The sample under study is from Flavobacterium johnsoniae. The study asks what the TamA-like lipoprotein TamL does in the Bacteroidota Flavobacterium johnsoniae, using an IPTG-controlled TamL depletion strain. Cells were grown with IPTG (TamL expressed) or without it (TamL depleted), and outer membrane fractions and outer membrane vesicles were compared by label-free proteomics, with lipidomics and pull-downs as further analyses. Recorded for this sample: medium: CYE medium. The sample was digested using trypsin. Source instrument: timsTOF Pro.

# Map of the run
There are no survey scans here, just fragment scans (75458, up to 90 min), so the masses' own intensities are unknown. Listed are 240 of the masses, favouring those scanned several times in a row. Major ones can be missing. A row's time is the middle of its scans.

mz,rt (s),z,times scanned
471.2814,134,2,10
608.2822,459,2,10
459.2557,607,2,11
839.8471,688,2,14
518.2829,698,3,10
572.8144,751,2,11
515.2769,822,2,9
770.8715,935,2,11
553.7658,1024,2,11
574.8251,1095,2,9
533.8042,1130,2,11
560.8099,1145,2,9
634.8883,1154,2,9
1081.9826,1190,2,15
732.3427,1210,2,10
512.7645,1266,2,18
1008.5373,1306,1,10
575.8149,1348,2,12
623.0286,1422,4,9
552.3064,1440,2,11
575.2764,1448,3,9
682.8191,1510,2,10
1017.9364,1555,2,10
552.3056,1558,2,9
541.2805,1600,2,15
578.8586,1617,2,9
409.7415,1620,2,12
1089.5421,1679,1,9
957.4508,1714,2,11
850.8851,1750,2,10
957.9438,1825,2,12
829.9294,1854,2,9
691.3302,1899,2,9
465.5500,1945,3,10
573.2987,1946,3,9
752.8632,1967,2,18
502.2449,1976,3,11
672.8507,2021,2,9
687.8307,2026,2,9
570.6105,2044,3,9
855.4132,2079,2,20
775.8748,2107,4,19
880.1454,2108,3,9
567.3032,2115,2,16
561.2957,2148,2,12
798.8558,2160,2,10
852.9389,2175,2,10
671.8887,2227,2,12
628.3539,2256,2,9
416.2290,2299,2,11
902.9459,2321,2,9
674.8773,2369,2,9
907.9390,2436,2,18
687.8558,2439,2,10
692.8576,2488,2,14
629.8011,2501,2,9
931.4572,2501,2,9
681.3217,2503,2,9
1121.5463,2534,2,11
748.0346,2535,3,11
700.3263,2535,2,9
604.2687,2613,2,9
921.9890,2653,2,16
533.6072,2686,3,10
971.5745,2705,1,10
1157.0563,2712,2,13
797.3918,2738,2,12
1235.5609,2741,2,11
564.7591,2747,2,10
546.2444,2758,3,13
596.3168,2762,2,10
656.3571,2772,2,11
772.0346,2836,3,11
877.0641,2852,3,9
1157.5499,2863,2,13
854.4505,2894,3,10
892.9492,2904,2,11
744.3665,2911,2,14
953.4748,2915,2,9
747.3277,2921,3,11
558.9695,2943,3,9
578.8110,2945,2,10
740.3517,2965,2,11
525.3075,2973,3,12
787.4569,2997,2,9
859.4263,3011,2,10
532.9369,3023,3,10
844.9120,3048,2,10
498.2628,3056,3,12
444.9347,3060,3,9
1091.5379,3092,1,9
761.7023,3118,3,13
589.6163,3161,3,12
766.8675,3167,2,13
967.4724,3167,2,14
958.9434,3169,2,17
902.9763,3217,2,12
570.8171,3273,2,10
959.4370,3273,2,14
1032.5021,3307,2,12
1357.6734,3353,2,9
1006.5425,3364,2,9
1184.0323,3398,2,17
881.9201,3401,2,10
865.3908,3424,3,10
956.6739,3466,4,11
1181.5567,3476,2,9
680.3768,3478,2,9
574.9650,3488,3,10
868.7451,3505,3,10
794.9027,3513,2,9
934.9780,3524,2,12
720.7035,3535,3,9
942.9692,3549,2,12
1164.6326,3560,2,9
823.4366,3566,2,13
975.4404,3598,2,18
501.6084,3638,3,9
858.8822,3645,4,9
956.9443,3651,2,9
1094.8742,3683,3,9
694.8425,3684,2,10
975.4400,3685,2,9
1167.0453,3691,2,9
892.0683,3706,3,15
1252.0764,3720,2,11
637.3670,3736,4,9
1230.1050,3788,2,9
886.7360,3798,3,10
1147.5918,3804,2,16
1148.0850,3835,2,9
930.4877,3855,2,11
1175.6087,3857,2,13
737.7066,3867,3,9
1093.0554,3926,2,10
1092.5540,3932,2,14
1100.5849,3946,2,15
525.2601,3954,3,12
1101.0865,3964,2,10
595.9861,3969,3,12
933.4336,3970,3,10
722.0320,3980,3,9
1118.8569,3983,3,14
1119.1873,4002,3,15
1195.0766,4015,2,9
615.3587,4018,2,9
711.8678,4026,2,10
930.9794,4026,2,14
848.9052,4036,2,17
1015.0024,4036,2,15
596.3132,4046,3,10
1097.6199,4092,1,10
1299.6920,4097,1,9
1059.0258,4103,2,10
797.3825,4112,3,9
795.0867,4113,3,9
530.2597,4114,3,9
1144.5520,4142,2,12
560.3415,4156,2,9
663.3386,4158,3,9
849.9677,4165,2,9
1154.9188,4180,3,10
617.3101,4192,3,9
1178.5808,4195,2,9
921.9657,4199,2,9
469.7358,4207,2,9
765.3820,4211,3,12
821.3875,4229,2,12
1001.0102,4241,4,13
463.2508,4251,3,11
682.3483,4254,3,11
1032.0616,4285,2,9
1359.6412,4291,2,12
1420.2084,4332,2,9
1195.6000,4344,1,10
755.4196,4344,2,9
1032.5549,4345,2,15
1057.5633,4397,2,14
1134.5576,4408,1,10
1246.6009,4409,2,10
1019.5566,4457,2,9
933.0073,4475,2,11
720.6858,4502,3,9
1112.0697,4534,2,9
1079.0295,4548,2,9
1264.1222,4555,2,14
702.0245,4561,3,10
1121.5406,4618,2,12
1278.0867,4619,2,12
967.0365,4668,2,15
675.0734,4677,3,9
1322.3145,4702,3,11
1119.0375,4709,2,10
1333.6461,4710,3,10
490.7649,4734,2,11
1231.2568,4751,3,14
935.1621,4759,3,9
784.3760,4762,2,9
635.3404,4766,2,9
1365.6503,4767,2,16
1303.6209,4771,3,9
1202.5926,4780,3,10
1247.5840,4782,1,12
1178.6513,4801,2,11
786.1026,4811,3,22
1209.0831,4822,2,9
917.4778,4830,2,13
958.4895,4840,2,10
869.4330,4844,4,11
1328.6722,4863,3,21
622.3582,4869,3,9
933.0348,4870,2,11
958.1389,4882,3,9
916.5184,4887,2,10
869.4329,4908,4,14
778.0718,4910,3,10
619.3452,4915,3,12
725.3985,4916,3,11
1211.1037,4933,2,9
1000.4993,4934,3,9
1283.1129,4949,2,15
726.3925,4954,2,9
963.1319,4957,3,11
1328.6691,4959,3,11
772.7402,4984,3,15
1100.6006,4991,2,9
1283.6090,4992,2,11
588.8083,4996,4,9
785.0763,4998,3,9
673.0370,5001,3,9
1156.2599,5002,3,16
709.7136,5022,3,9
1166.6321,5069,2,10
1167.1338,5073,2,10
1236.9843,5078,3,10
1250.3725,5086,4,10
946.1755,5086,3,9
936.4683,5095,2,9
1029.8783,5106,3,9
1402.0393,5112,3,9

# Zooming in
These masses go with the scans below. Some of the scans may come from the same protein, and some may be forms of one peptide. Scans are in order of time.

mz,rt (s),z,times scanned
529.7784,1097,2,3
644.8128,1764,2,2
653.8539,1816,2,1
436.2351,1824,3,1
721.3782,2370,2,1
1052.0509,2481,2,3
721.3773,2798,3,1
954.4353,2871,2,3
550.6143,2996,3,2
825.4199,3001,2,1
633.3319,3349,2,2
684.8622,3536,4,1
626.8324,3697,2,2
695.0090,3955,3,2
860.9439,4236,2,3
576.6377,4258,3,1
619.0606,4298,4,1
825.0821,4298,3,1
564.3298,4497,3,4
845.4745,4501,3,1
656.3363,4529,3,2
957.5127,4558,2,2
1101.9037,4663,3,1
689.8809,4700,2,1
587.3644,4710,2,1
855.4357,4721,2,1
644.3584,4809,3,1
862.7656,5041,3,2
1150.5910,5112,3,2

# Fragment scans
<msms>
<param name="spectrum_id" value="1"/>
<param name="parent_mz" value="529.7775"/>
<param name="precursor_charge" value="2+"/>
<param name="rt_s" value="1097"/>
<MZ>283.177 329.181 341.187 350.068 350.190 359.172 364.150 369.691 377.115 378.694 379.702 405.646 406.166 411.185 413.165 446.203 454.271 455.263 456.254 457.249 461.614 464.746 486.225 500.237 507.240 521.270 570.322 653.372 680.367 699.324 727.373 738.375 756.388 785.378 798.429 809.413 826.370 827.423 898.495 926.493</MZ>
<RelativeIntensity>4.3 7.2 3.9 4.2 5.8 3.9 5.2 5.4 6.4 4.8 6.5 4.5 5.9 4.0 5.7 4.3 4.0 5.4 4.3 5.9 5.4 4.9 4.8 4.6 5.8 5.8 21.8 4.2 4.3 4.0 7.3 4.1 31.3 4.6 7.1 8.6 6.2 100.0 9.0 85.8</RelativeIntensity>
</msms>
Peak labels: 570.322: b(6); 350.190: b(7)^2+; 756.388: b(8); 378.694: b(8)^2+; 827.423: b(9); 926.493: b(10); 785.378: y(8)-NH3; 341.187: b(7)-H2O^2+; 738.375: b(8)-H2O; 369.691: b(8)-H2O^2+; 809.413: b(9)-H2O; 898.495: a(10); 521.270: precursor-NH3^2+
Proposed peptides:
1. KAGAELEGAVN (secure)
Protein: DNA-binding protein HU-beta (SAMN05444388_103121, A0A1M7DUC6)

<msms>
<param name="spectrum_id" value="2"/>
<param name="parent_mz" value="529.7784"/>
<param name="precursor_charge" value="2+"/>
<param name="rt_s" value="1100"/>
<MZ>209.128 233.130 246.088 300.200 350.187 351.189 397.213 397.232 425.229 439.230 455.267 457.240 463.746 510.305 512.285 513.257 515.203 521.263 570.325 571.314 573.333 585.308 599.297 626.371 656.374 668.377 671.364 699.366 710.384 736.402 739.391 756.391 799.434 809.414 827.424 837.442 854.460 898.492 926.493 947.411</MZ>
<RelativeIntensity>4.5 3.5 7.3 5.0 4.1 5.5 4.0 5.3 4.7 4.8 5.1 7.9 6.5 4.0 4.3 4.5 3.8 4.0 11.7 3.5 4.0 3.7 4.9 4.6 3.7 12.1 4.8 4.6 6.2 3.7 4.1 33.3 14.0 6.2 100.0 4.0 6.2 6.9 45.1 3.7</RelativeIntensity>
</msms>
The same precursor as scan 1 and at about the same time. Shared peaks include scan 1's b(6), b(7)^2+, b(8), b(9) and b(10).
Peak labels: 457.240: b(5); 570.325: b(6); 699.366: b(7); 350.187: b(7)^2+; 756.391: b(8); 827.424: b(9); 926.493: b(10); 463.746: b(10)^2+; 439.230: b(5)-H2O; 809.414: b(9)-H2O; 799.434: a(9); 898.492: a(10); 521.263: precursor-NH3^2+
Proposed peptides:
1. KAGAELEGAVN (secure)
Protein: DNA-binding protein HU-beta (SAMN05444388_103121, A0A1M7DUC6)

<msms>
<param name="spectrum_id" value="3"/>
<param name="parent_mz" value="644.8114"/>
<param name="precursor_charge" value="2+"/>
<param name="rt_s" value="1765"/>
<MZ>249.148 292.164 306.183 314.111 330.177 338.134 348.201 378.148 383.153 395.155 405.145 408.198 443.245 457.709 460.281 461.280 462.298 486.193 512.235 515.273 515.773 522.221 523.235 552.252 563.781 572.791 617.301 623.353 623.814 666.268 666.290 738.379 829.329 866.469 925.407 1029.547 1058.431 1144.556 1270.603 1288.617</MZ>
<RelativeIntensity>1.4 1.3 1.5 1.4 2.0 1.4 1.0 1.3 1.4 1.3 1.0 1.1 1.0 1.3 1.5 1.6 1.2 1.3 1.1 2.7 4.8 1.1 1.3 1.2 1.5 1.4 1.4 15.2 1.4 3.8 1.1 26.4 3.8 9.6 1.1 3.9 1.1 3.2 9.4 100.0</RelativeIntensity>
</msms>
Peak labels: 460.281: y(4); 623.353: y(5); 738.379: y(6); 866.469: y(7); 1029.547: y(8); 515.273: y(8)^2+; 1144.556: y(9); 572.791: y(9)^2+; 666.268: b(6); 829.329: b(7); 330.177: y(3)-NH3; 563.781: y(9)-H2O^2+; 405.145: b(4)-H2O; 925.407: b(8)-NH3; 1288.617: precursor; 522.221: int(DYKD)
Proposed peptides:
1. GSDYKDYITAR (secure)
Protein: arginine deiminase (Fjoh_0366, A5FN10)

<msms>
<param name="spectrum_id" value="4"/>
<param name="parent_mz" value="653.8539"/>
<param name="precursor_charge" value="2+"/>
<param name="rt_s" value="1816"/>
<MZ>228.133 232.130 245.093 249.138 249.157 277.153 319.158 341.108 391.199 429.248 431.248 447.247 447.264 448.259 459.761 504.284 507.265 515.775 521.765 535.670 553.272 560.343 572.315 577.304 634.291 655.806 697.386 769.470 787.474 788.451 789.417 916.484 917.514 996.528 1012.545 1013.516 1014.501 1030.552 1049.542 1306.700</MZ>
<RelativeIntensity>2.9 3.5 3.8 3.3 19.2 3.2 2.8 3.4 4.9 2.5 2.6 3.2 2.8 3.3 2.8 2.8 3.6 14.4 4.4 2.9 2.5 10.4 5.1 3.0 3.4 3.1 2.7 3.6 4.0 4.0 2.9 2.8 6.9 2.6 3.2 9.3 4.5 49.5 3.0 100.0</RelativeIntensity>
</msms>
Peak labels: 319.158: y(3); 447.264: y(4); 560.343: y(5); 787.474: y(7); 1030.552: y(9); 515.775: y(9)^2+; 572.315: y(10)^2+; 277.153: b(2); 391.199: b(3); 634.291: b(5); 429.248: y(4)-H2O; 769.470: y(7)-H2O; 1012.545: y(9)-H2O; 1013.516: y(9)-NH3; 507.265: y(9)-NH3^2+; 249.157: a(2); 1306.700: precursor; 228.133: int(IN)
Proposed peptides:
1. YINENLIKGDK (secure)
Protein: Aminopeptidase N (Fjoh_1551, A5FJN6)

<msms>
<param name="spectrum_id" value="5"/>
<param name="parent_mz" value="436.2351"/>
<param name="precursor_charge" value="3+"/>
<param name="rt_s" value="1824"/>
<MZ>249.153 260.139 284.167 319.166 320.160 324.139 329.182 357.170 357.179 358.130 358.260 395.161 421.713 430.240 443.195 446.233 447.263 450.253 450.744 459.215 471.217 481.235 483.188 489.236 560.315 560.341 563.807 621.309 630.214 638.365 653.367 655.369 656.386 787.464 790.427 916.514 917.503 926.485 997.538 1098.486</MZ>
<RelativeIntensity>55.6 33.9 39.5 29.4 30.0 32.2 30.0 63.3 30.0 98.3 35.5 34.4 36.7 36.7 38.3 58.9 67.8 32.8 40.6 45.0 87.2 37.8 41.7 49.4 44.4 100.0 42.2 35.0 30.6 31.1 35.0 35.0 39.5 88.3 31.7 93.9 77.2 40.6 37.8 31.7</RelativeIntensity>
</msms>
Same neutral mass as scan 4, at another charge and at about the same time. The peaks in common include scan 4's y(3), y(4), y(5) and y(7).
Peak labels: 319.166: y(3); 447.263: y(4); 560.341: y(5); 787.464: y(7); 916.514: y(8); 656.386: y(6)-NH3; 450.253: y(8)-NH3^2+; 563.807: y(10)-NH3^2+; 430.240: precursor-H2O^3+; 357.179: int(INE)
Proposed peptides:
1. YINENLIKGDK (probable)
Protein: Aminopeptidase N (Fjoh_1551, A5FJN6)

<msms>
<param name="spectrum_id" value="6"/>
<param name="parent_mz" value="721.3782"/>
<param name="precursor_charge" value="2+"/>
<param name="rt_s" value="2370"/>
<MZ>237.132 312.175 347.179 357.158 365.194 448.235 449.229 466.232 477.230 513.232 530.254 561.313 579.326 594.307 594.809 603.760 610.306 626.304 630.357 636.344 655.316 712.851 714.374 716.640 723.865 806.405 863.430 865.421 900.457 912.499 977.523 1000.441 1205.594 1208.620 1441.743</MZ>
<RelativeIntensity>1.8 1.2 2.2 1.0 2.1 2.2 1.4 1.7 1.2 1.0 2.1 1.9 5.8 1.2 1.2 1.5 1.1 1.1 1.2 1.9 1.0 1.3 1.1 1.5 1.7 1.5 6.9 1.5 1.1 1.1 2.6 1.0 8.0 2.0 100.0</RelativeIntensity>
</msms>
Peak labels: 530.254: y(4); 806.405: y(6); 863.430: y(7); 1205.594: y(10); 237.132: b(2); 365.194: b(3); 466.232: b(4); 579.326: b(5); 636.344: b(6); 912.499: b(8); 513.232: y(4)-NH3; 626.304: y(5)-NH3; 594.307: y(10)-H2O^2+; 594.809: y(10)-NH3^2+; 347.179: b(3)-H2O; 448.235: b(4)-H2O; 561.313: b(5)-H2O; 712.851: precursor-NH3^2+; 1441.743: precursor
Proposed peptides:
1. HVQTIGYLPEER (secure)
Protein: ABC-2 type transport system ATP-binding protein (SAMN05444388_102630, A0A1M5JP56)

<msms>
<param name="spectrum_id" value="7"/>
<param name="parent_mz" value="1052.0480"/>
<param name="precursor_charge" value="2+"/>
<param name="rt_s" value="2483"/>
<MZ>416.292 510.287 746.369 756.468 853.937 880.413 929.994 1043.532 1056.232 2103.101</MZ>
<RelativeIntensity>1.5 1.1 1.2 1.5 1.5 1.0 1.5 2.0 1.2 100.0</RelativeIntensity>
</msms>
Peak labels: 416.292: y(4); 746.369: b(7); 1043.532: precursor-NH3^2+; 2103.101: precursor
Proposed peptides:
1. TTVVTDEHSYSKPELAVVK (uncertain)
Protein: Aminopeptidase N (Fjoh_1551, A5FJN6), if the peptide is right

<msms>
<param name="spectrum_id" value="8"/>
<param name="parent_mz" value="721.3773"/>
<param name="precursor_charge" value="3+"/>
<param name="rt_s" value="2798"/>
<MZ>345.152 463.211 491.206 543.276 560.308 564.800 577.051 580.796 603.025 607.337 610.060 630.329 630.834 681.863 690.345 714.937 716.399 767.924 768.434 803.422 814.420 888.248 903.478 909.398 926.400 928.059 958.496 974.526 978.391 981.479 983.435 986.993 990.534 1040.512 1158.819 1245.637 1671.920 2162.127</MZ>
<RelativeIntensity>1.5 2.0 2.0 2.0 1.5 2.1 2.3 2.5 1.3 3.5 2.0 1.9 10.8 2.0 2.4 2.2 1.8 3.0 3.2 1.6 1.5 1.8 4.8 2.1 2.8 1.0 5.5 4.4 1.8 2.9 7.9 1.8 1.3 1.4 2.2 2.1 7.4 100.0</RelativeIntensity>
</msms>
Peak labels: 560.308: y(5); 903.478: y(8); 767.924: y(14)^2+; 1671.920: y(15); 974.526: y(17)^2+; 491.206: b(4); 580.796: b(10)^2+; 630.329: b(11)^2+; 543.276: y(5)-NH3; 2162.127: precursor
Proposed peptides:
1. DVEFHGKPLHVTIEPNTTK (probable)
Protein: Aminopeptidase N (Fjoh_1551, A5FJN6)

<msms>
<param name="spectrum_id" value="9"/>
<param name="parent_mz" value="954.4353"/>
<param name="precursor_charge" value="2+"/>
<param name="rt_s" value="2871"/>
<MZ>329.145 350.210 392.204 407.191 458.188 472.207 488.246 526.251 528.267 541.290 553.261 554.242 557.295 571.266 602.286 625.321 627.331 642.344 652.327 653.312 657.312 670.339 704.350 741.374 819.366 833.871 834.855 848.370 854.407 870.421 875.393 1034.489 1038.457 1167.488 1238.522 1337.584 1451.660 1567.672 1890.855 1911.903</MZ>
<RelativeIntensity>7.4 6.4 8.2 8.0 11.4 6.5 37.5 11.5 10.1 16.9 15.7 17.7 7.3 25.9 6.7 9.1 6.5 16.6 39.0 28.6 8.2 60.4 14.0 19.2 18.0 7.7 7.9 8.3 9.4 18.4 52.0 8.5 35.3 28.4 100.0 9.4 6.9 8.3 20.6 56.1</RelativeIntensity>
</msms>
Peak labels: 488.246: y(4); 602.286: y(5); 875.393: y(8); 1038.457: y(9); 1167.488: y(10); 1238.522: y(11); 1337.584: y(12); 1451.660: y(13); 571.266: b(5); 670.339: b(6); 741.374: b(7); 870.421: b(8); 553.261: b(5)-H2O; 554.242: b(5)-NH3; 652.327: b(6)-H2O; 653.312: b(6)-NH3; 642.344: a(6); 329.145: int(VDN)
Proposed peptides:
1. ELVDNVAEYGDTNPDTR (secure)
Protein: Aminopeptidase N (Fjoh_1551, A5FJN6)

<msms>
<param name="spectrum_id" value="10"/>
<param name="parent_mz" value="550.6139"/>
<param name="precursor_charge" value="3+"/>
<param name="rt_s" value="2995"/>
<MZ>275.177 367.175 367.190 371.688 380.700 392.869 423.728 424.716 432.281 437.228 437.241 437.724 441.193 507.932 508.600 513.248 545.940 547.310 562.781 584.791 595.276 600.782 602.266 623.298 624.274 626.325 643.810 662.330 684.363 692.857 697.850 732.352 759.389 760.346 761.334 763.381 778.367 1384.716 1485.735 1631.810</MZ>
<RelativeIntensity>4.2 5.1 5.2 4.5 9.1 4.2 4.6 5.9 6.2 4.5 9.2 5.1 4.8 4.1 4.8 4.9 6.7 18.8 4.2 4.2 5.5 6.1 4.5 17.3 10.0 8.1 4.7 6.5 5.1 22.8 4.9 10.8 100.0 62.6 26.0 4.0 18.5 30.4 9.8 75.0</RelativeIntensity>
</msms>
Peak labels: 432.281: y(4); 547.310: y(5); 662.330: y(6); 759.389: y(7); 562.781: y(10)^2+; 1384.716: y(12); 692.857: y(12)^2+; 778.367: b(6); 371.688: y(7)-NH3^2+; 623.298: b(5)-H2O; 624.274: b(5)-NH3; 760.346: b(6)-H2O; 761.334: b(6)-NH3; 437.228: b(7)-H2O^2+; 600.782: b(10)-H2O^2+; 1485.735: b(13)-H2O; 513.248: int(HFID)
Proposed peptides:
1. QHFIDHLPDDITAK (secure)
Protein: Aminopeptidase N (Fjoh_1551, A5FJN6)

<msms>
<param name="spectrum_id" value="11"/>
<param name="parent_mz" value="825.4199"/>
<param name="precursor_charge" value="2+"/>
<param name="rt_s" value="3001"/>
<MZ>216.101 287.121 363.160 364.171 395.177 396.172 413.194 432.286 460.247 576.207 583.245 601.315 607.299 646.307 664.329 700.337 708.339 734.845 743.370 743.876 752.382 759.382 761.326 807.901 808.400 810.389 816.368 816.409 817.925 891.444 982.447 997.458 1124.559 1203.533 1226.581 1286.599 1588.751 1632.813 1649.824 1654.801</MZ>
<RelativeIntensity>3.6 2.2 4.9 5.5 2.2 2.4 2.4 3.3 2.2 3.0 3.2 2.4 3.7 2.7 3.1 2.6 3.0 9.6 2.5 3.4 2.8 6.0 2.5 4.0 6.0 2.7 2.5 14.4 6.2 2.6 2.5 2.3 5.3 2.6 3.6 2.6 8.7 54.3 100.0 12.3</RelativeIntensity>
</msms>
Peak labels: 432.286: y(4); 759.382: y(7); 1124.559: y(10); 413.194: b(3); 891.444: b(7); 752.382: y(13)-H2O^2+; 395.177: b(3)-H2O; 396.172: b(3)-NH3; 761.326: b(6)-NH3; 708.339: b(12)-NH3^2+; 743.370: b(13)-H2O^2+; 816.409: precursor-H2O^2+; 1649.824: precursor; 743.876: b(13)-H2O^2+ isotope
Proposed peptides:
1. QHFIDHLPDDITAK (probable)
Protein: Aminopeptidase N (Fjoh_1551, A5FJN6)

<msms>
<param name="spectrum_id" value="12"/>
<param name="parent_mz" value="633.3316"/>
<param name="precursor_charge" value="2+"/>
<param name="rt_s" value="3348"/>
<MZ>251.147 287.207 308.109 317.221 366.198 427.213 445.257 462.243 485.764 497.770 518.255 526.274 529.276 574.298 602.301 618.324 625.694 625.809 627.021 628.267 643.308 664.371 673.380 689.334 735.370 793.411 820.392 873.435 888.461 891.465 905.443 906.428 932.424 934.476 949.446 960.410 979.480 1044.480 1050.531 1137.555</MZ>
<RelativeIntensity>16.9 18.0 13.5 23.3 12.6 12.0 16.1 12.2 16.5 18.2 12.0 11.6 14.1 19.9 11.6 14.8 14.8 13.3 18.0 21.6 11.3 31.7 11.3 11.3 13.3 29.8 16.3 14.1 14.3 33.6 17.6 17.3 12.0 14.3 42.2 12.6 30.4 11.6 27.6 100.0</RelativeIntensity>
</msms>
Peak labels: 317.221: y(3); 664.371: y(6); 793.411: y(7); 979.480: y(8); 1050.531: y(9); 1137.555: y(10); 602.301: b(5); 820.392: b(7); 949.446: b(8); 932.424: b(8)-NH3; 574.298: a(5)
Proposed peptides:
1. KSAWEFAELGK (secure)
Protein: Aminopeptidase N (Fjoh_1551, A5FJN6)

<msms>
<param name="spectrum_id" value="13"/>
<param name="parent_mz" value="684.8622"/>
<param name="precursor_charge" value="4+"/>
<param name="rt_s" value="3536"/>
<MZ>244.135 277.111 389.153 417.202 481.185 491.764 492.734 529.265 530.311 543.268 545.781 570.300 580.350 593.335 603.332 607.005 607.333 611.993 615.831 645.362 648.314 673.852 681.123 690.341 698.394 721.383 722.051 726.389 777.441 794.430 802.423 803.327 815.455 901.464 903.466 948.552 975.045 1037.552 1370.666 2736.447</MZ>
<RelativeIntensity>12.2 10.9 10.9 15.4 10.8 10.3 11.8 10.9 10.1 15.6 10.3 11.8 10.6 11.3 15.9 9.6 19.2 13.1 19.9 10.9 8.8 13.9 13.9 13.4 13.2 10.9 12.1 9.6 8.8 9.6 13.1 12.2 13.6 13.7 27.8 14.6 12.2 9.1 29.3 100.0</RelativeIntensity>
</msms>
Peak labels: 802.423: y(7); 903.466: y(8); 570.300: y(10)^2+; 607.005: y(16)^3+; 721.383: y(19)^3+; 615.831: y(22)^4+; 690.341: b(6); 611.993: b(16)^3+; 726.389: b(19)^3+; 543.268: y(5)-NH3; 1370.666: b(12)-NH3
Proposed peptides:
1. FELGKDVEFHGKPLHVTIEPNTTK (probable)
Protein: Aminopeptidase N (Fjoh_1551, A5FJN6)

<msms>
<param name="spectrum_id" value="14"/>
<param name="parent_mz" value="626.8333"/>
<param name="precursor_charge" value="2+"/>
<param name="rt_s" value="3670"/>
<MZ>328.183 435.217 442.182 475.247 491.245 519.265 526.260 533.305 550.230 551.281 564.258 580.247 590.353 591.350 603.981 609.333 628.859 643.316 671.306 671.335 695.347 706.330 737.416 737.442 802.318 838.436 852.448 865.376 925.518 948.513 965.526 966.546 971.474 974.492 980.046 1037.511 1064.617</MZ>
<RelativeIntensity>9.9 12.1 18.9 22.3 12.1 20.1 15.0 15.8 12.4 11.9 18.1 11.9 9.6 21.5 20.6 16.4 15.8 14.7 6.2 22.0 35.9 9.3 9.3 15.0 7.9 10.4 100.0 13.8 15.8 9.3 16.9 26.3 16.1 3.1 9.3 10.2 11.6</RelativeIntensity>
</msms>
Peak labels: 590.353: y(5); 737.416: y(6); 852.448: y(7); 965.526: y(8); 1064.617: y(9); 865.376: b(8); 948.513: y(8)-NH3
Proposed peptides:
1. GMVIDFSDLKK (secure)
Protein: 6-carboxy-5,6,7,8-tetrahydropterin synthase (SAMN05444388_111117, A0A1M5TFQ4)

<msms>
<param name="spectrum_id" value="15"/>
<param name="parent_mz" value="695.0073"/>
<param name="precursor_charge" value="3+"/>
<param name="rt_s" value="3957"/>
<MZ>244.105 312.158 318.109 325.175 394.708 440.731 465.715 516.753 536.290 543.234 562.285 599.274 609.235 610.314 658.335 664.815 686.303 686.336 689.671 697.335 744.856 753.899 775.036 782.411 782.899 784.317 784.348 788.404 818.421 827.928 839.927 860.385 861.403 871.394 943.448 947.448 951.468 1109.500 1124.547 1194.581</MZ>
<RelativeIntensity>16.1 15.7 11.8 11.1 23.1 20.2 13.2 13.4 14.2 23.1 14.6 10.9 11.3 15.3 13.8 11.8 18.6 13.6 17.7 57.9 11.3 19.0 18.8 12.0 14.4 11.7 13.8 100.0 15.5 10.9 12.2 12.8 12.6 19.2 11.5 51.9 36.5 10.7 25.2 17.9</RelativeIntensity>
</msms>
Peak labels: 788.404: y(7); 394.708: y(7)^2+; 951.468: y(8); 562.285: y(10)^2+; 1194.581: y(11); 244.105: b(2); 871.394: b(8)-H2O; 943.448: b(9)-NH3
Proposed peptides:
1. WGYNGPTIAATYSFGNHVK (probable)
Protein: Uncharacterized protein (SAMN05444388_10780, A0A1M5QMV8)

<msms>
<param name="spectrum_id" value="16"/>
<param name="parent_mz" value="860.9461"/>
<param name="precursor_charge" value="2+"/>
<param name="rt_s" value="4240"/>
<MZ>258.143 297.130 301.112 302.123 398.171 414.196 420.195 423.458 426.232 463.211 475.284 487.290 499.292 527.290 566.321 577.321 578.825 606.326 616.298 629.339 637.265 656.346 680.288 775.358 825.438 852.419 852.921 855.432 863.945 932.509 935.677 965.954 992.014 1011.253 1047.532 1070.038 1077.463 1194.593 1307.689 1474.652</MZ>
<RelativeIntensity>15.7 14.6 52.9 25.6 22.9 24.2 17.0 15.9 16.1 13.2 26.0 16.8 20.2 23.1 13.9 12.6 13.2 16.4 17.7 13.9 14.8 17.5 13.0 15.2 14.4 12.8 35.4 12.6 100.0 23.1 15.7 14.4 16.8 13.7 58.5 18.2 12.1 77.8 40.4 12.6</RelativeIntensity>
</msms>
Peak labels: 475.284: y(4); 932.509: y(8); 1047.532: y(9); 1194.593: y(10); 1307.689: y(11); 301.112: b(3); 414.196: b(4); 527.290: b(5); 656.346: b(6)-H2O; 852.419: precursor-NH3^2+
Proposed peptides:
1. GNEIIFDENTLNITK (probable)
Protein: Aminopeptidase N (Fjoh_1551, A5FJN6)

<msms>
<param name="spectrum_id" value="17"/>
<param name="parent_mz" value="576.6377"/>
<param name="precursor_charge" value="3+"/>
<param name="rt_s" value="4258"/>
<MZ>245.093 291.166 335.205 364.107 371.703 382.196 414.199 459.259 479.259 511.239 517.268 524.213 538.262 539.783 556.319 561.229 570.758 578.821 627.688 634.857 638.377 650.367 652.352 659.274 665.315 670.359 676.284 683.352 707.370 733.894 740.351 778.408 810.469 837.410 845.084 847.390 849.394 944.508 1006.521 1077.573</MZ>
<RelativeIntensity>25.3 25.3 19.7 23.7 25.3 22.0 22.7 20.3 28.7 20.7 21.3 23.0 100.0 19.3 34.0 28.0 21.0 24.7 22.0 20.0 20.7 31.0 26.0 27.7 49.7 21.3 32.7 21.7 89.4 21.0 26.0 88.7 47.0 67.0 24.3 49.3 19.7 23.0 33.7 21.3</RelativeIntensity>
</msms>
Peak labels: 538.262: y(4); 837.410: y(7); 479.259: b(4); 707.370: b(6); 778.408: b(7); 1006.521: b(9); 414.199: int(DAIN)
Proposed peptides:
1. ELHVDLALDAINYNK (secure)
Protein: Phosphohexomutase (Fjoh_0266, A5FNC2)

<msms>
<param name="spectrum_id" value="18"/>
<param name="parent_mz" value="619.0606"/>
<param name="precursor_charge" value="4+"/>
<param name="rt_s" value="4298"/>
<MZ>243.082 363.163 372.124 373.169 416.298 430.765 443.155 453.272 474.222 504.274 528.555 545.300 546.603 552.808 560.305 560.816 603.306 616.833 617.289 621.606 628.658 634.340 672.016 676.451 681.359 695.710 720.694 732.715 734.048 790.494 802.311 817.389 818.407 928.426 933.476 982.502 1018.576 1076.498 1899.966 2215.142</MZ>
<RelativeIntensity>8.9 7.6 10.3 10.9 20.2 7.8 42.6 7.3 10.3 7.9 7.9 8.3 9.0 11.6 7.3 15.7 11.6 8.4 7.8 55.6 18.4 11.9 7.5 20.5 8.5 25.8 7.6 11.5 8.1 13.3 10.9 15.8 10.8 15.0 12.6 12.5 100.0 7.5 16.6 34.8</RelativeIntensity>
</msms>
Peak labels: 416.298: y(3); 676.451: y(5); 790.494: y(6); 1018.576: y(9); 1899.966: y(16); 243.082: b(2)-H2O; 372.124: b(3)-H2O; 443.155: b(4)-H2O; 373.169: int(DKE)
Proposed peptides:
1. EMEAIDKEFNFTNGGNFIIKR (probable)
Protein: Aminopeptidase N (Fjoh_1551, A5FJN6)

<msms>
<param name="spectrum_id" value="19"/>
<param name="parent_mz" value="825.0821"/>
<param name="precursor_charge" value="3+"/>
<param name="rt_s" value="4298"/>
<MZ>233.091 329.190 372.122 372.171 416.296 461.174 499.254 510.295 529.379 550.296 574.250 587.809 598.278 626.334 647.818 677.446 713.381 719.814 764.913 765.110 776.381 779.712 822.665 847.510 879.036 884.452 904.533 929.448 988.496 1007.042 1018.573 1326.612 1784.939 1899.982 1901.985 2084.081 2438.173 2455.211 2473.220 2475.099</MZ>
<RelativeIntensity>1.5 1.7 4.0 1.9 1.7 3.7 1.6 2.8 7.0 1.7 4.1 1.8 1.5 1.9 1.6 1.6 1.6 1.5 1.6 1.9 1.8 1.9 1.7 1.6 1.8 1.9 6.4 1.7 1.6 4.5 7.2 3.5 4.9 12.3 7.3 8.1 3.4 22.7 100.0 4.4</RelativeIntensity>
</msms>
The same neutral mass as scan 18, in a different charge state and at about the same time. The peaks in common include scan 18's y(3), y(9) and y(16).
Peak labels: 416.296: y(3); 529.379: y(4); 847.510: y(7); 904.533: y(8); 1018.573: y(9); 1784.939: y(15); 1899.982: y(16); 2084.081: y(18); 461.174: b(4); 574.250: b(5); 884.452: y(15)-NH3^2+; 372.122: b(3)-H2O; 719.814: b(12)-NH3^2+; 233.091: a(2); 2473.220: precursor
Proposed peptides:
1. EMEAIDKEFNFTNGGNFIIKR (probable)
2. EMEAIDNEFNFTKGGNFIIKR (outside chance)
The fragments do not clearly separate these candidates.
Protein: Aminopeptidase N (Fjoh_1551, A5FJN6)

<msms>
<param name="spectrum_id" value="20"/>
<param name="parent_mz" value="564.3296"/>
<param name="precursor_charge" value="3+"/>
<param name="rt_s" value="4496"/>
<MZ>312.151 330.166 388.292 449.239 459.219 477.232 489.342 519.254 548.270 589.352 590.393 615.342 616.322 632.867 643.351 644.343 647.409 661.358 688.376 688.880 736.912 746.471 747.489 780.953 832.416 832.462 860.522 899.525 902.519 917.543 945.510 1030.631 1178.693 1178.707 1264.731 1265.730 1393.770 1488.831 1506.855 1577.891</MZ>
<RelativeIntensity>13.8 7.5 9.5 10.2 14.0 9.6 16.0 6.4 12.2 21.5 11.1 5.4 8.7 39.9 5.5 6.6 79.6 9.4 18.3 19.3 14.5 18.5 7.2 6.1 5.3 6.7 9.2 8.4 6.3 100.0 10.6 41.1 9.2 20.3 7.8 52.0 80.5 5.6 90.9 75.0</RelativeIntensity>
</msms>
Peak labels: 388.292: y(3); 489.342: y(4); 590.393: y(5); 647.409: y(6); 860.522: y(8); 917.543: y(9); 1030.631: y(10); 589.352: y(11)^2+; 1264.731: y(12); 632.867: y(12)^2+; 1393.770: y(13); 1506.855: y(14); 1577.891: y(15); 661.358: b(6); 945.510: b(9); 899.525: y(9)-H2O; 688.880: y(13)-NH3^2+; 643.351: b(6)-H2O; 330.166: int(LES); 477.232: int(LESF)
Proposed peptides:
1. LALESFLGNVGTTLKK (secure)
Protein: DNA-binding protein HU-beta (SAMN05444388_103121, A0A1M7DUC6)

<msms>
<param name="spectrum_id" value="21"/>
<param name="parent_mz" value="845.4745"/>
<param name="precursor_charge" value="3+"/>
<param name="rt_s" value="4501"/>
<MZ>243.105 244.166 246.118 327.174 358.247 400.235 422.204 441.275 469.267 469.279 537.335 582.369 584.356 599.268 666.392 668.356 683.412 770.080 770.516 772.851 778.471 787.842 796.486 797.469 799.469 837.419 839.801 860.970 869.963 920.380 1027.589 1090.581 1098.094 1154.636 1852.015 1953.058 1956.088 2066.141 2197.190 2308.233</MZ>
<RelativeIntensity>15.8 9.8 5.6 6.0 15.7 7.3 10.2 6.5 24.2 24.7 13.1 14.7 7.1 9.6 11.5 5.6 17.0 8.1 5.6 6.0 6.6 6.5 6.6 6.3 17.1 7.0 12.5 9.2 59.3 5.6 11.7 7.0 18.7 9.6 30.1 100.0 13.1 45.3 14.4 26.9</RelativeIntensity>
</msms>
Peak labels: 244.166: y(2); 799.469: y(7); 400.235: y(7)^2+; 1027.589: y(9); 869.963: y(16)^2+; 1852.015: y(17); 1953.058: y(18); 2066.141: y(19); 2308.233: y(21); 1154.636: y(21)^2+; 469.279: b(4); 582.369: b(5); 683.412: b(6); 796.486: b(7); 860.970: y(16)-H2O^2+; 666.392: b(6)-NH3; 778.471: b(7)-H2O; 839.801: precursor-NH3^3+; 599.268: int(PDSGEI)
Proposed peptides:
1. IINQITLPDSGEIILDGEKLQPK (probable)
Protein: ABC-2 type transport system ATP-binding protein (SAMN05444388_102630, A0A1M5JP56)

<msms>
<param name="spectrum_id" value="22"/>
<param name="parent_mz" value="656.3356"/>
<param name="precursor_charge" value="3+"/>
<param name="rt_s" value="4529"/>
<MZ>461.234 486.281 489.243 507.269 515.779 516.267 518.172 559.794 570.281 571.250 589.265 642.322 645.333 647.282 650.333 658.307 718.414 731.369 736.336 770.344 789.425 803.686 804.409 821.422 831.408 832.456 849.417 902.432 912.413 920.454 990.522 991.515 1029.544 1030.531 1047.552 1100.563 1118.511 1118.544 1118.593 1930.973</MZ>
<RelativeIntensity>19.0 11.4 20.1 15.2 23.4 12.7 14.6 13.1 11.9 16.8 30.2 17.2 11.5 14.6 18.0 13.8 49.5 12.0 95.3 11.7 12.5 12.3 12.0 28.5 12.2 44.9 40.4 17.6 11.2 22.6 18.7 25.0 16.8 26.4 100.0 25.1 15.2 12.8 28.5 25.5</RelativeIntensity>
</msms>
Peak labels: 718.414: y(6); 832.456: y(7); 990.522: y(9); 1047.552: y(10); 1118.593: y(11); 559.794: y(11)^2+; 589.265: b(5); 736.336: b(6); 849.417: b(7); 920.454: b(8); 489.243: b(9)^2+; 731.369: b(14)^2+; 1029.544: y(10)-H2O; 1030.531: y(10)-NH3; 1100.563: y(11)-H2O; 571.250: b(5)-H2O; 831.408: b(7)-H2O; 902.432: b(8)-H2O; 1118.511: b(11)-NH3; 821.422: a(7); 650.333: precursor-H2O^3+
Proposed peptides:
1. EKEAMFIAGGTNLVDLMK (probable)
Protein: Molybdopterin dehydrogenase, FAD-binding (Fjoh_4201, A5FC65)

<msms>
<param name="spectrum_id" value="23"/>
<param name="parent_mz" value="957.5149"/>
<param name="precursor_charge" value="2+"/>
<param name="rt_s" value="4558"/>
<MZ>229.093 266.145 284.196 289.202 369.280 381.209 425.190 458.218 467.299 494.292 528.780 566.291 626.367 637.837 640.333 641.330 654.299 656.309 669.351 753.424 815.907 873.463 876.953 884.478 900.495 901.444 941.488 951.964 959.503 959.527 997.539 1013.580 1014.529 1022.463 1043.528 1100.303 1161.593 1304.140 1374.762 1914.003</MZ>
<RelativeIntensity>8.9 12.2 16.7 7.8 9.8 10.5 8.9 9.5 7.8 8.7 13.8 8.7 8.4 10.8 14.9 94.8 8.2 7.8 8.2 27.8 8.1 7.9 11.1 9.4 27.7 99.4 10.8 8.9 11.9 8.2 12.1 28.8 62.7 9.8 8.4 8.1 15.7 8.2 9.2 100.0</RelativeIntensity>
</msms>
Peak labels: no ion series assigned
Proposed peptides: unassigned

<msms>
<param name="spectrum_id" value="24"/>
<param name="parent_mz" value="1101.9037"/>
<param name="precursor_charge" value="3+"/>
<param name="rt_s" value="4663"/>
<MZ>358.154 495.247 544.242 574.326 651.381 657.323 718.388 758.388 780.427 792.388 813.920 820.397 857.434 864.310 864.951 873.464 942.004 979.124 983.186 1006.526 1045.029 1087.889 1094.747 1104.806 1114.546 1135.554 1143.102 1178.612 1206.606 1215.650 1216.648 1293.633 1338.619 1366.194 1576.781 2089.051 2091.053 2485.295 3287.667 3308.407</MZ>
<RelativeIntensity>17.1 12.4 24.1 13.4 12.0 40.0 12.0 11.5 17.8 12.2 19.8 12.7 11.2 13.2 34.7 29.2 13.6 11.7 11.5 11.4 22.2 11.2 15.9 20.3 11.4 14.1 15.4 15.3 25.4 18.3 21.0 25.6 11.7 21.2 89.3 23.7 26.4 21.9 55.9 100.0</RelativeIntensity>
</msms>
Peak labels: 574.326: y(5); 873.464: y(8); 1135.554: y(10); 1206.606: y(11); 1293.633: y(12); 1576.781: y(15); 2089.051: y(20); 1045.029: y(20)^2+; 1178.612: y(23)^2+; 358.154: b(3); 544.242: b(4); 657.323: b(5); 820.397: b(6); 1215.650: b(10); 813.920: b(14)^2+; 1216.648: b(10) isotope
Proposed peptides:
1. LEDWIYKPGIPSNITPVSSADFDAIDAIQK (probable)
Protein: Aminopeptidase N (Fjoh_1551, A5FJN6)

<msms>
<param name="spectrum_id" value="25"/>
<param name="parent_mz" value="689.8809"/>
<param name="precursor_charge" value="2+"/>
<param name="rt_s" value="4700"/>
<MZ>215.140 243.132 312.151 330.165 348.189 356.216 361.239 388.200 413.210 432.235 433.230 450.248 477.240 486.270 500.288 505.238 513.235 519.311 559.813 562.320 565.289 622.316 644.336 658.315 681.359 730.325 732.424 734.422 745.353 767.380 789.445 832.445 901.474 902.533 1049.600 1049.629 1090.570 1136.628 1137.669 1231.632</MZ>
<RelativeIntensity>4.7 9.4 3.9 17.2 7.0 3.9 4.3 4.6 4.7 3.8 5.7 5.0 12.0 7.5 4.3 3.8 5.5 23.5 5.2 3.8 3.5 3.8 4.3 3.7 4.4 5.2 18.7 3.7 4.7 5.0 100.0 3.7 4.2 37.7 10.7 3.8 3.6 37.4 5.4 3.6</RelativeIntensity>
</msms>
Peak labels: 361.239: y(3); 519.311: y(5); 732.424: y(7); 789.445: y(8); 902.533: y(9); 1049.600: y(10); 1136.628: y(11); 243.132: b(2); 330.165: b(3); 477.240: b(4); 559.813: y(11)-H2O^2+; 312.151: b(3)-H2O; 215.140: a(2); 681.359: precursor-NH3^2+; 348.189: int(SFL)
Proposed peptides:
1. LESFLGNVGTTLK (secure)
Protein: DNA-binding protein HU-beta (SAMN05444388_103121, A0A1M7DUC6)

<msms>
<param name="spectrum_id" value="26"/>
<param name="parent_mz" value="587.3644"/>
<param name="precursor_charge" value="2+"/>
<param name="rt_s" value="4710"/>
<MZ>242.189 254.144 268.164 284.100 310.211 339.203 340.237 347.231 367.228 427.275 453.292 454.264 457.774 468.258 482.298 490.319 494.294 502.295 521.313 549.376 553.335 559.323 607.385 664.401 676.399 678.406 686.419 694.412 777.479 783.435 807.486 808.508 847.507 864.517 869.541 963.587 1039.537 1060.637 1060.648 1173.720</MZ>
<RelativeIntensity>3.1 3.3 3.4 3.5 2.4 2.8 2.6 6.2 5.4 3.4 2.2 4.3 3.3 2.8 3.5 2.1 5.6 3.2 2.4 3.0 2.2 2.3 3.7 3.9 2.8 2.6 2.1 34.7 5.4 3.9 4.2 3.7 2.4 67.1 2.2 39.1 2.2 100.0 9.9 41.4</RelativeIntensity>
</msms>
Peak labels: 347.231: y(3); 494.294: y(4); 607.385: y(5); 694.412: y(6); 807.486: y(7); 864.517: y(8); 963.587: y(9); 482.298: y(9)^2+; 1060.637: y(10); 310.211: b(3); 367.228: b(4); 676.399: y(6)-H2O; 339.203: y(6)-NH3^2+; 847.507: y(8)-NH3; 1173.720: precursor; 454.264: int(PVGIS)
Proposed peptides:
1. LPVGISLFSLK (secure)
Protein: 6-carboxy-5,6,7,8-tetrahydropterin synthase (SAMN05444388_111117, A0A1M5TFQ4)

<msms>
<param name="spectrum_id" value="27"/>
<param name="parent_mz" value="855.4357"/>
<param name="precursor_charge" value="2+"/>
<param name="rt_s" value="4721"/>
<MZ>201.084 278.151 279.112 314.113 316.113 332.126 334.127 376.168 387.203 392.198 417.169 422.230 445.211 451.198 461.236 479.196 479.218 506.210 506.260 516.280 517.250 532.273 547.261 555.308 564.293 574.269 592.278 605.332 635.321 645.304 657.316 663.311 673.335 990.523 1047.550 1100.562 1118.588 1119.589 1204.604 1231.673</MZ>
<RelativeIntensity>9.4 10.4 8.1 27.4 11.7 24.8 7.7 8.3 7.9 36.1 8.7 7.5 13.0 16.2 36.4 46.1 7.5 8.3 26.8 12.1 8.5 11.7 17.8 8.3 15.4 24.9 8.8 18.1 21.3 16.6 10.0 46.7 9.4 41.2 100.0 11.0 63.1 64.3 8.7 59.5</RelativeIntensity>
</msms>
Compared with scan 22, this peptide measures about 257.13 Da lighter. Recurring here: scan 22's y(9), y(10) and y(11). Shifted by that mass: that scan's b(6) to 479.196 (b(4) here), b(7) to 592.278 (b(5) here), b(8) to 663.311 (b(6) here).
Peak labels: 278.151: y(2); 506.260: y(4); 605.332: y(5); 990.523: y(9); 1047.550: y(10); 1118.588: y(11); 1231.673: y(12); 201.084: b(2); 332.126: b(3); 479.196: b(4); 592.278: b(5); 663.311: b(6); 1204.604: b(12); 1100.562: y(11)-H2O; 314.113: b(3)-H2O; 574.269: b(5)-H2O; 645.304: b(6)-H2O; 451.198: a(4); 635.321: a(6); 392.198: int(MFI); 1119.589: y(11) isotope
Proposed peptides:
1. EAMFIAGGTNLVDLMK (secure)
Protein: Molybdopterin dehydrogenase, FAD-binding (Fjoh_4201, A5FC65)

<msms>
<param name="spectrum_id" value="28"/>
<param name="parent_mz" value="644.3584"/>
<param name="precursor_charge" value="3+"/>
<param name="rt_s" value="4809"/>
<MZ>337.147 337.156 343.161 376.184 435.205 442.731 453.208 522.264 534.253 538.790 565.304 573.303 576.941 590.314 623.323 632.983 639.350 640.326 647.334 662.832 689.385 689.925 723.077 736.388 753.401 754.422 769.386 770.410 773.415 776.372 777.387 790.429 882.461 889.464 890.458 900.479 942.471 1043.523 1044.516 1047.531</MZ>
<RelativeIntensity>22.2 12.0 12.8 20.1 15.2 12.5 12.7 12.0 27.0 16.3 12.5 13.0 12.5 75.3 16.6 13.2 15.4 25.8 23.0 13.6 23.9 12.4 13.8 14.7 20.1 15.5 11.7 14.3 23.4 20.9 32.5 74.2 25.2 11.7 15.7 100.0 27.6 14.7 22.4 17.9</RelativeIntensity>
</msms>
Peak labels: 590.314: y(5); 689.385: y(6); 790.429: y(7); 640.326: b(6); 753.401: b(7); 900.479: b(8); 773.415: y(7)-NH3; 736.388: b(7)-NH3; 882.461: b(8)-H2O; 343.161: int(IND)
Proposed peptides:
1. IPSINDIFIQTVTENKV (probable)
Protein: ABC-2 type transport system ATP-binding protein (SAMN05444388_102630, A0A1M5JP56)
Likely also present: YKGLEFFGTIELASGGDK (3+), giving 376.184: y(4); 534.253: y(6); 647.334: y(7); 776.372: y(8); 889.464: y(9); 942.471: b(8); 1043.523: b(9); 1047.531: y(11)

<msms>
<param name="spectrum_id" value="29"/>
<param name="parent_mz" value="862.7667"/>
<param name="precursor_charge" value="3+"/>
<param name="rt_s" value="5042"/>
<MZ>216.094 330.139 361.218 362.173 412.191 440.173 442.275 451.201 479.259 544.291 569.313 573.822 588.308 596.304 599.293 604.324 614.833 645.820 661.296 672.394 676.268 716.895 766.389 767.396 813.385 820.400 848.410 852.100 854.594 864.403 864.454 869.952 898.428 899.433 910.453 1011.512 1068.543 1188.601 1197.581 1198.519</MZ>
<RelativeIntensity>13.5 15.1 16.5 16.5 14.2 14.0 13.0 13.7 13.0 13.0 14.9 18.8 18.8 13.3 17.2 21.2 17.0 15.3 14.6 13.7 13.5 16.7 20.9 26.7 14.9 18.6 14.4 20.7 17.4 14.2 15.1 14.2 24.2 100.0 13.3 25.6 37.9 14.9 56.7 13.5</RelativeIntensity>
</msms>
Peak labels: 604.324: y(5); 767.396: y(6); 898.428: y(7); 1011.512: y(8); 1068.543: y(9); 1197.581: y(10); 599.293: y(10)^2+; 813.385: y(14)^2+; 869.952: y(15)^2+; 216.094: b(2); 848.410: b(8); 330.139: int(TNN)
Proposed peptides:
1. TNSFEVGILTNNVEGLMYDITQK (probable)
Protein: ABC-2 type transport system ATP-binding protein (SAMN05444388_102630, A0A1M5JP56)

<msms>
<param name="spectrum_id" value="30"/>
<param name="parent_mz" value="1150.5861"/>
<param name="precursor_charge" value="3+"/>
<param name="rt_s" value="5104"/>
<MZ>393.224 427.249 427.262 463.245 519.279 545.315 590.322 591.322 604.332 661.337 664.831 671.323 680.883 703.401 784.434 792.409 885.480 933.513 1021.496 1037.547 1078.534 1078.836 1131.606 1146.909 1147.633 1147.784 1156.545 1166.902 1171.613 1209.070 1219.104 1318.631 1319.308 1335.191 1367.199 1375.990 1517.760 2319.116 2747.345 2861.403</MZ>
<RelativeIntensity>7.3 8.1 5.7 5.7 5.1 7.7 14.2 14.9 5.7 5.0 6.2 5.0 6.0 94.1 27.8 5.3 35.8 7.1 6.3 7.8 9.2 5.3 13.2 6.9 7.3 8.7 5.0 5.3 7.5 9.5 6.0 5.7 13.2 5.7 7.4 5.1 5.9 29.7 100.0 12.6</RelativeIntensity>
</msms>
Peak labels: 784.434: y(8); 885.480: y(9); 2319.116: y(22); 2747.345: y(26); 590.322: b(5); 703.401: b(6); 1131.606: b(10); 1021.496: y(20)-NH3^2+
Proposed peptides:
1. YDVLVLPPSFPYGGMENPNLTFLTPGVIAGDR (uncertain)
Protein: Aminopeptidase N (Fjoh_1551, A5FJN6), if the peptide is right

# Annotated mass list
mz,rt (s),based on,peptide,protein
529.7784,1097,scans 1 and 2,KAGAELEGAVN,DNA-binding protein HU-beta (A0A1M7DUC6)
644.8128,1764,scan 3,GSDYKDYITAR,arginine deiminase (A5FN10)
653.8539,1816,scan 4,YINENLIKGDK,Aminopeptidase N (A5FJN6)
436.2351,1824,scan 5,YINENLIKGDK,Aminopeptidase N (A5FJN6)
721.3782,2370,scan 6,HVQTIGYLPEER,ABC-2 type transport system ATP-binding protein (A0A1M5JP56)
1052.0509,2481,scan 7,TTVVTDEHSYSKPELAVVK (uncertain),"Aminopeptidase N (A5FJN6), if the peptide is right"
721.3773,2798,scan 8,DVEFHGKPLHVTIEPNTTK,Aminopeptidase N (A5FJN6)
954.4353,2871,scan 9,ELVDNVAEYGDTNPDTR,Aminopeptidase N (A5FJN6)
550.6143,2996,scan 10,QHFIDHLPDDITAK,Aminopeptidase N (A5FJN6)
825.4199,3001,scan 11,QHFIDHLPDDITAK,Aminopeptidase N (A5FJN6)
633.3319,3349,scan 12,KSAWEFAELGK,Aminopeptidase N (A5FJN6)
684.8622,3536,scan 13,FELGKDVEFHGKPLHVTIEPNTTK,Aminopeptidase N (A5FJN6)
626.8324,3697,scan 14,GMVIDFSDLKK,"6-carboxy-5,6,7,8-tetrahydropterin synthase (A0A1M5TFQ4)"
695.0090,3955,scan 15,WGYNGPTIAATYSFGNHVK,Uncharacterized protein (A0A1M5QMV8)
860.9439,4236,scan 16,GNEIIFDENTLNITK,Aminopeptidase N (A5FJN6)
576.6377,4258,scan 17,ELHVDLALDAINYNK,Phosphohexomutase (A5FNC2)
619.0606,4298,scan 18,EMEAIDKEFNFTNGGNFIIKR,Aminopeptidase N (A5FJN6)
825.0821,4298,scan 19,EMEAIDKEFNFTNGGNFIIKR,Aminopeptidase N (A5FJN6)
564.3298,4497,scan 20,LALESFLGNVGTTLKK,DNA-binding protein HU-beta (A0A1M7DUC6)
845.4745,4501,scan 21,IINQITLPDSGEIILDGEKLQPK,ABC-2 type transport system ATP-binding protein (A0A1M5JP56)
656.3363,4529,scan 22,EKEAMFIAGGTNLVDLMK,"Molybdopterin dehydrogenase, FAD-binding (A5FC65)"
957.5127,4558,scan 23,not assigned,-
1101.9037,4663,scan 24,LEDWIYKPGIPSNITPVSSADFDAIDAIQK,Aminopeptidase N (A5FJN6)
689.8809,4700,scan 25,LESFLGNVGTTLK,DNA-binding protein HU-beta (A0A1M7DUC6)
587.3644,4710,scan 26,LPVGISLFSLK,"6-carboxy-5,6,7,8-tetrahydropterin synthase (A0A1M5TFQ4)"
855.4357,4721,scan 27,EAMFIAGGTNLVDLMK,"Molybdopterin dehydrogenase, FAD-binding (A5FC65)"
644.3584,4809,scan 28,IPSINDIFIQTVTENKV,ABC-2 type transport system ATP-binding protein (A0A1M5JP56)
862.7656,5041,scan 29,TNSFEVGILTNNVEGLMYDITQK,ABC-2 type transport system ATP-binding protein (A0A1M5JP56)
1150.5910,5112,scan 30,YDVLVLPPSFPYGGMENPNLTFLTPGVIAGDR (uncertain),"Aminopeptidase N (A5FJN6), if the peptide is right"

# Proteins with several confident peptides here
- Scans 1, 2, 20 and 25: 3 peptides of DNA-binding protein HU-beta (SAMN05444388_103121, A0A1M7DUC6). These scans cover residues 23-38 and 80-90 of its 90 residues.
- Scans 4, 5, 8, 9, 10, 11, 12, 13, 16, 18, 19 and 24: 9 peptides of Aminopeptidase N (Fjoh_1551, A5FJN6). These scans cover residues 72-86, 98-121, 244-254, 363-379, 441-451, 459-488 and 509-543 of its 615 residues. Scans 7 and 30 may belong here too.
- Scans 6, 21, 28 and 29: 4 peptides of ABC-2 type transport system ATP-binding protein (SAMN05444388_102630, A0A1M5JP56). These scans cover residues 49-83, 225-247 and 293-309 of its 309 residues.
- Scans 14 and 26: 2 peptides of 6-carboxy-5,6,7,8-tetrahydropterin synthase (SAMN05444388_111117, A0A1M5TFQ4). These scans cover residues 53-63 and 123-133 of its 150 residues.
- Scans 22 and 27: 2 peptides of Molybdopterin dehydrogenase, FAD-binding (Fjoh_4201, A5FC65). These scans cover residues 22-39 of its 326 residues.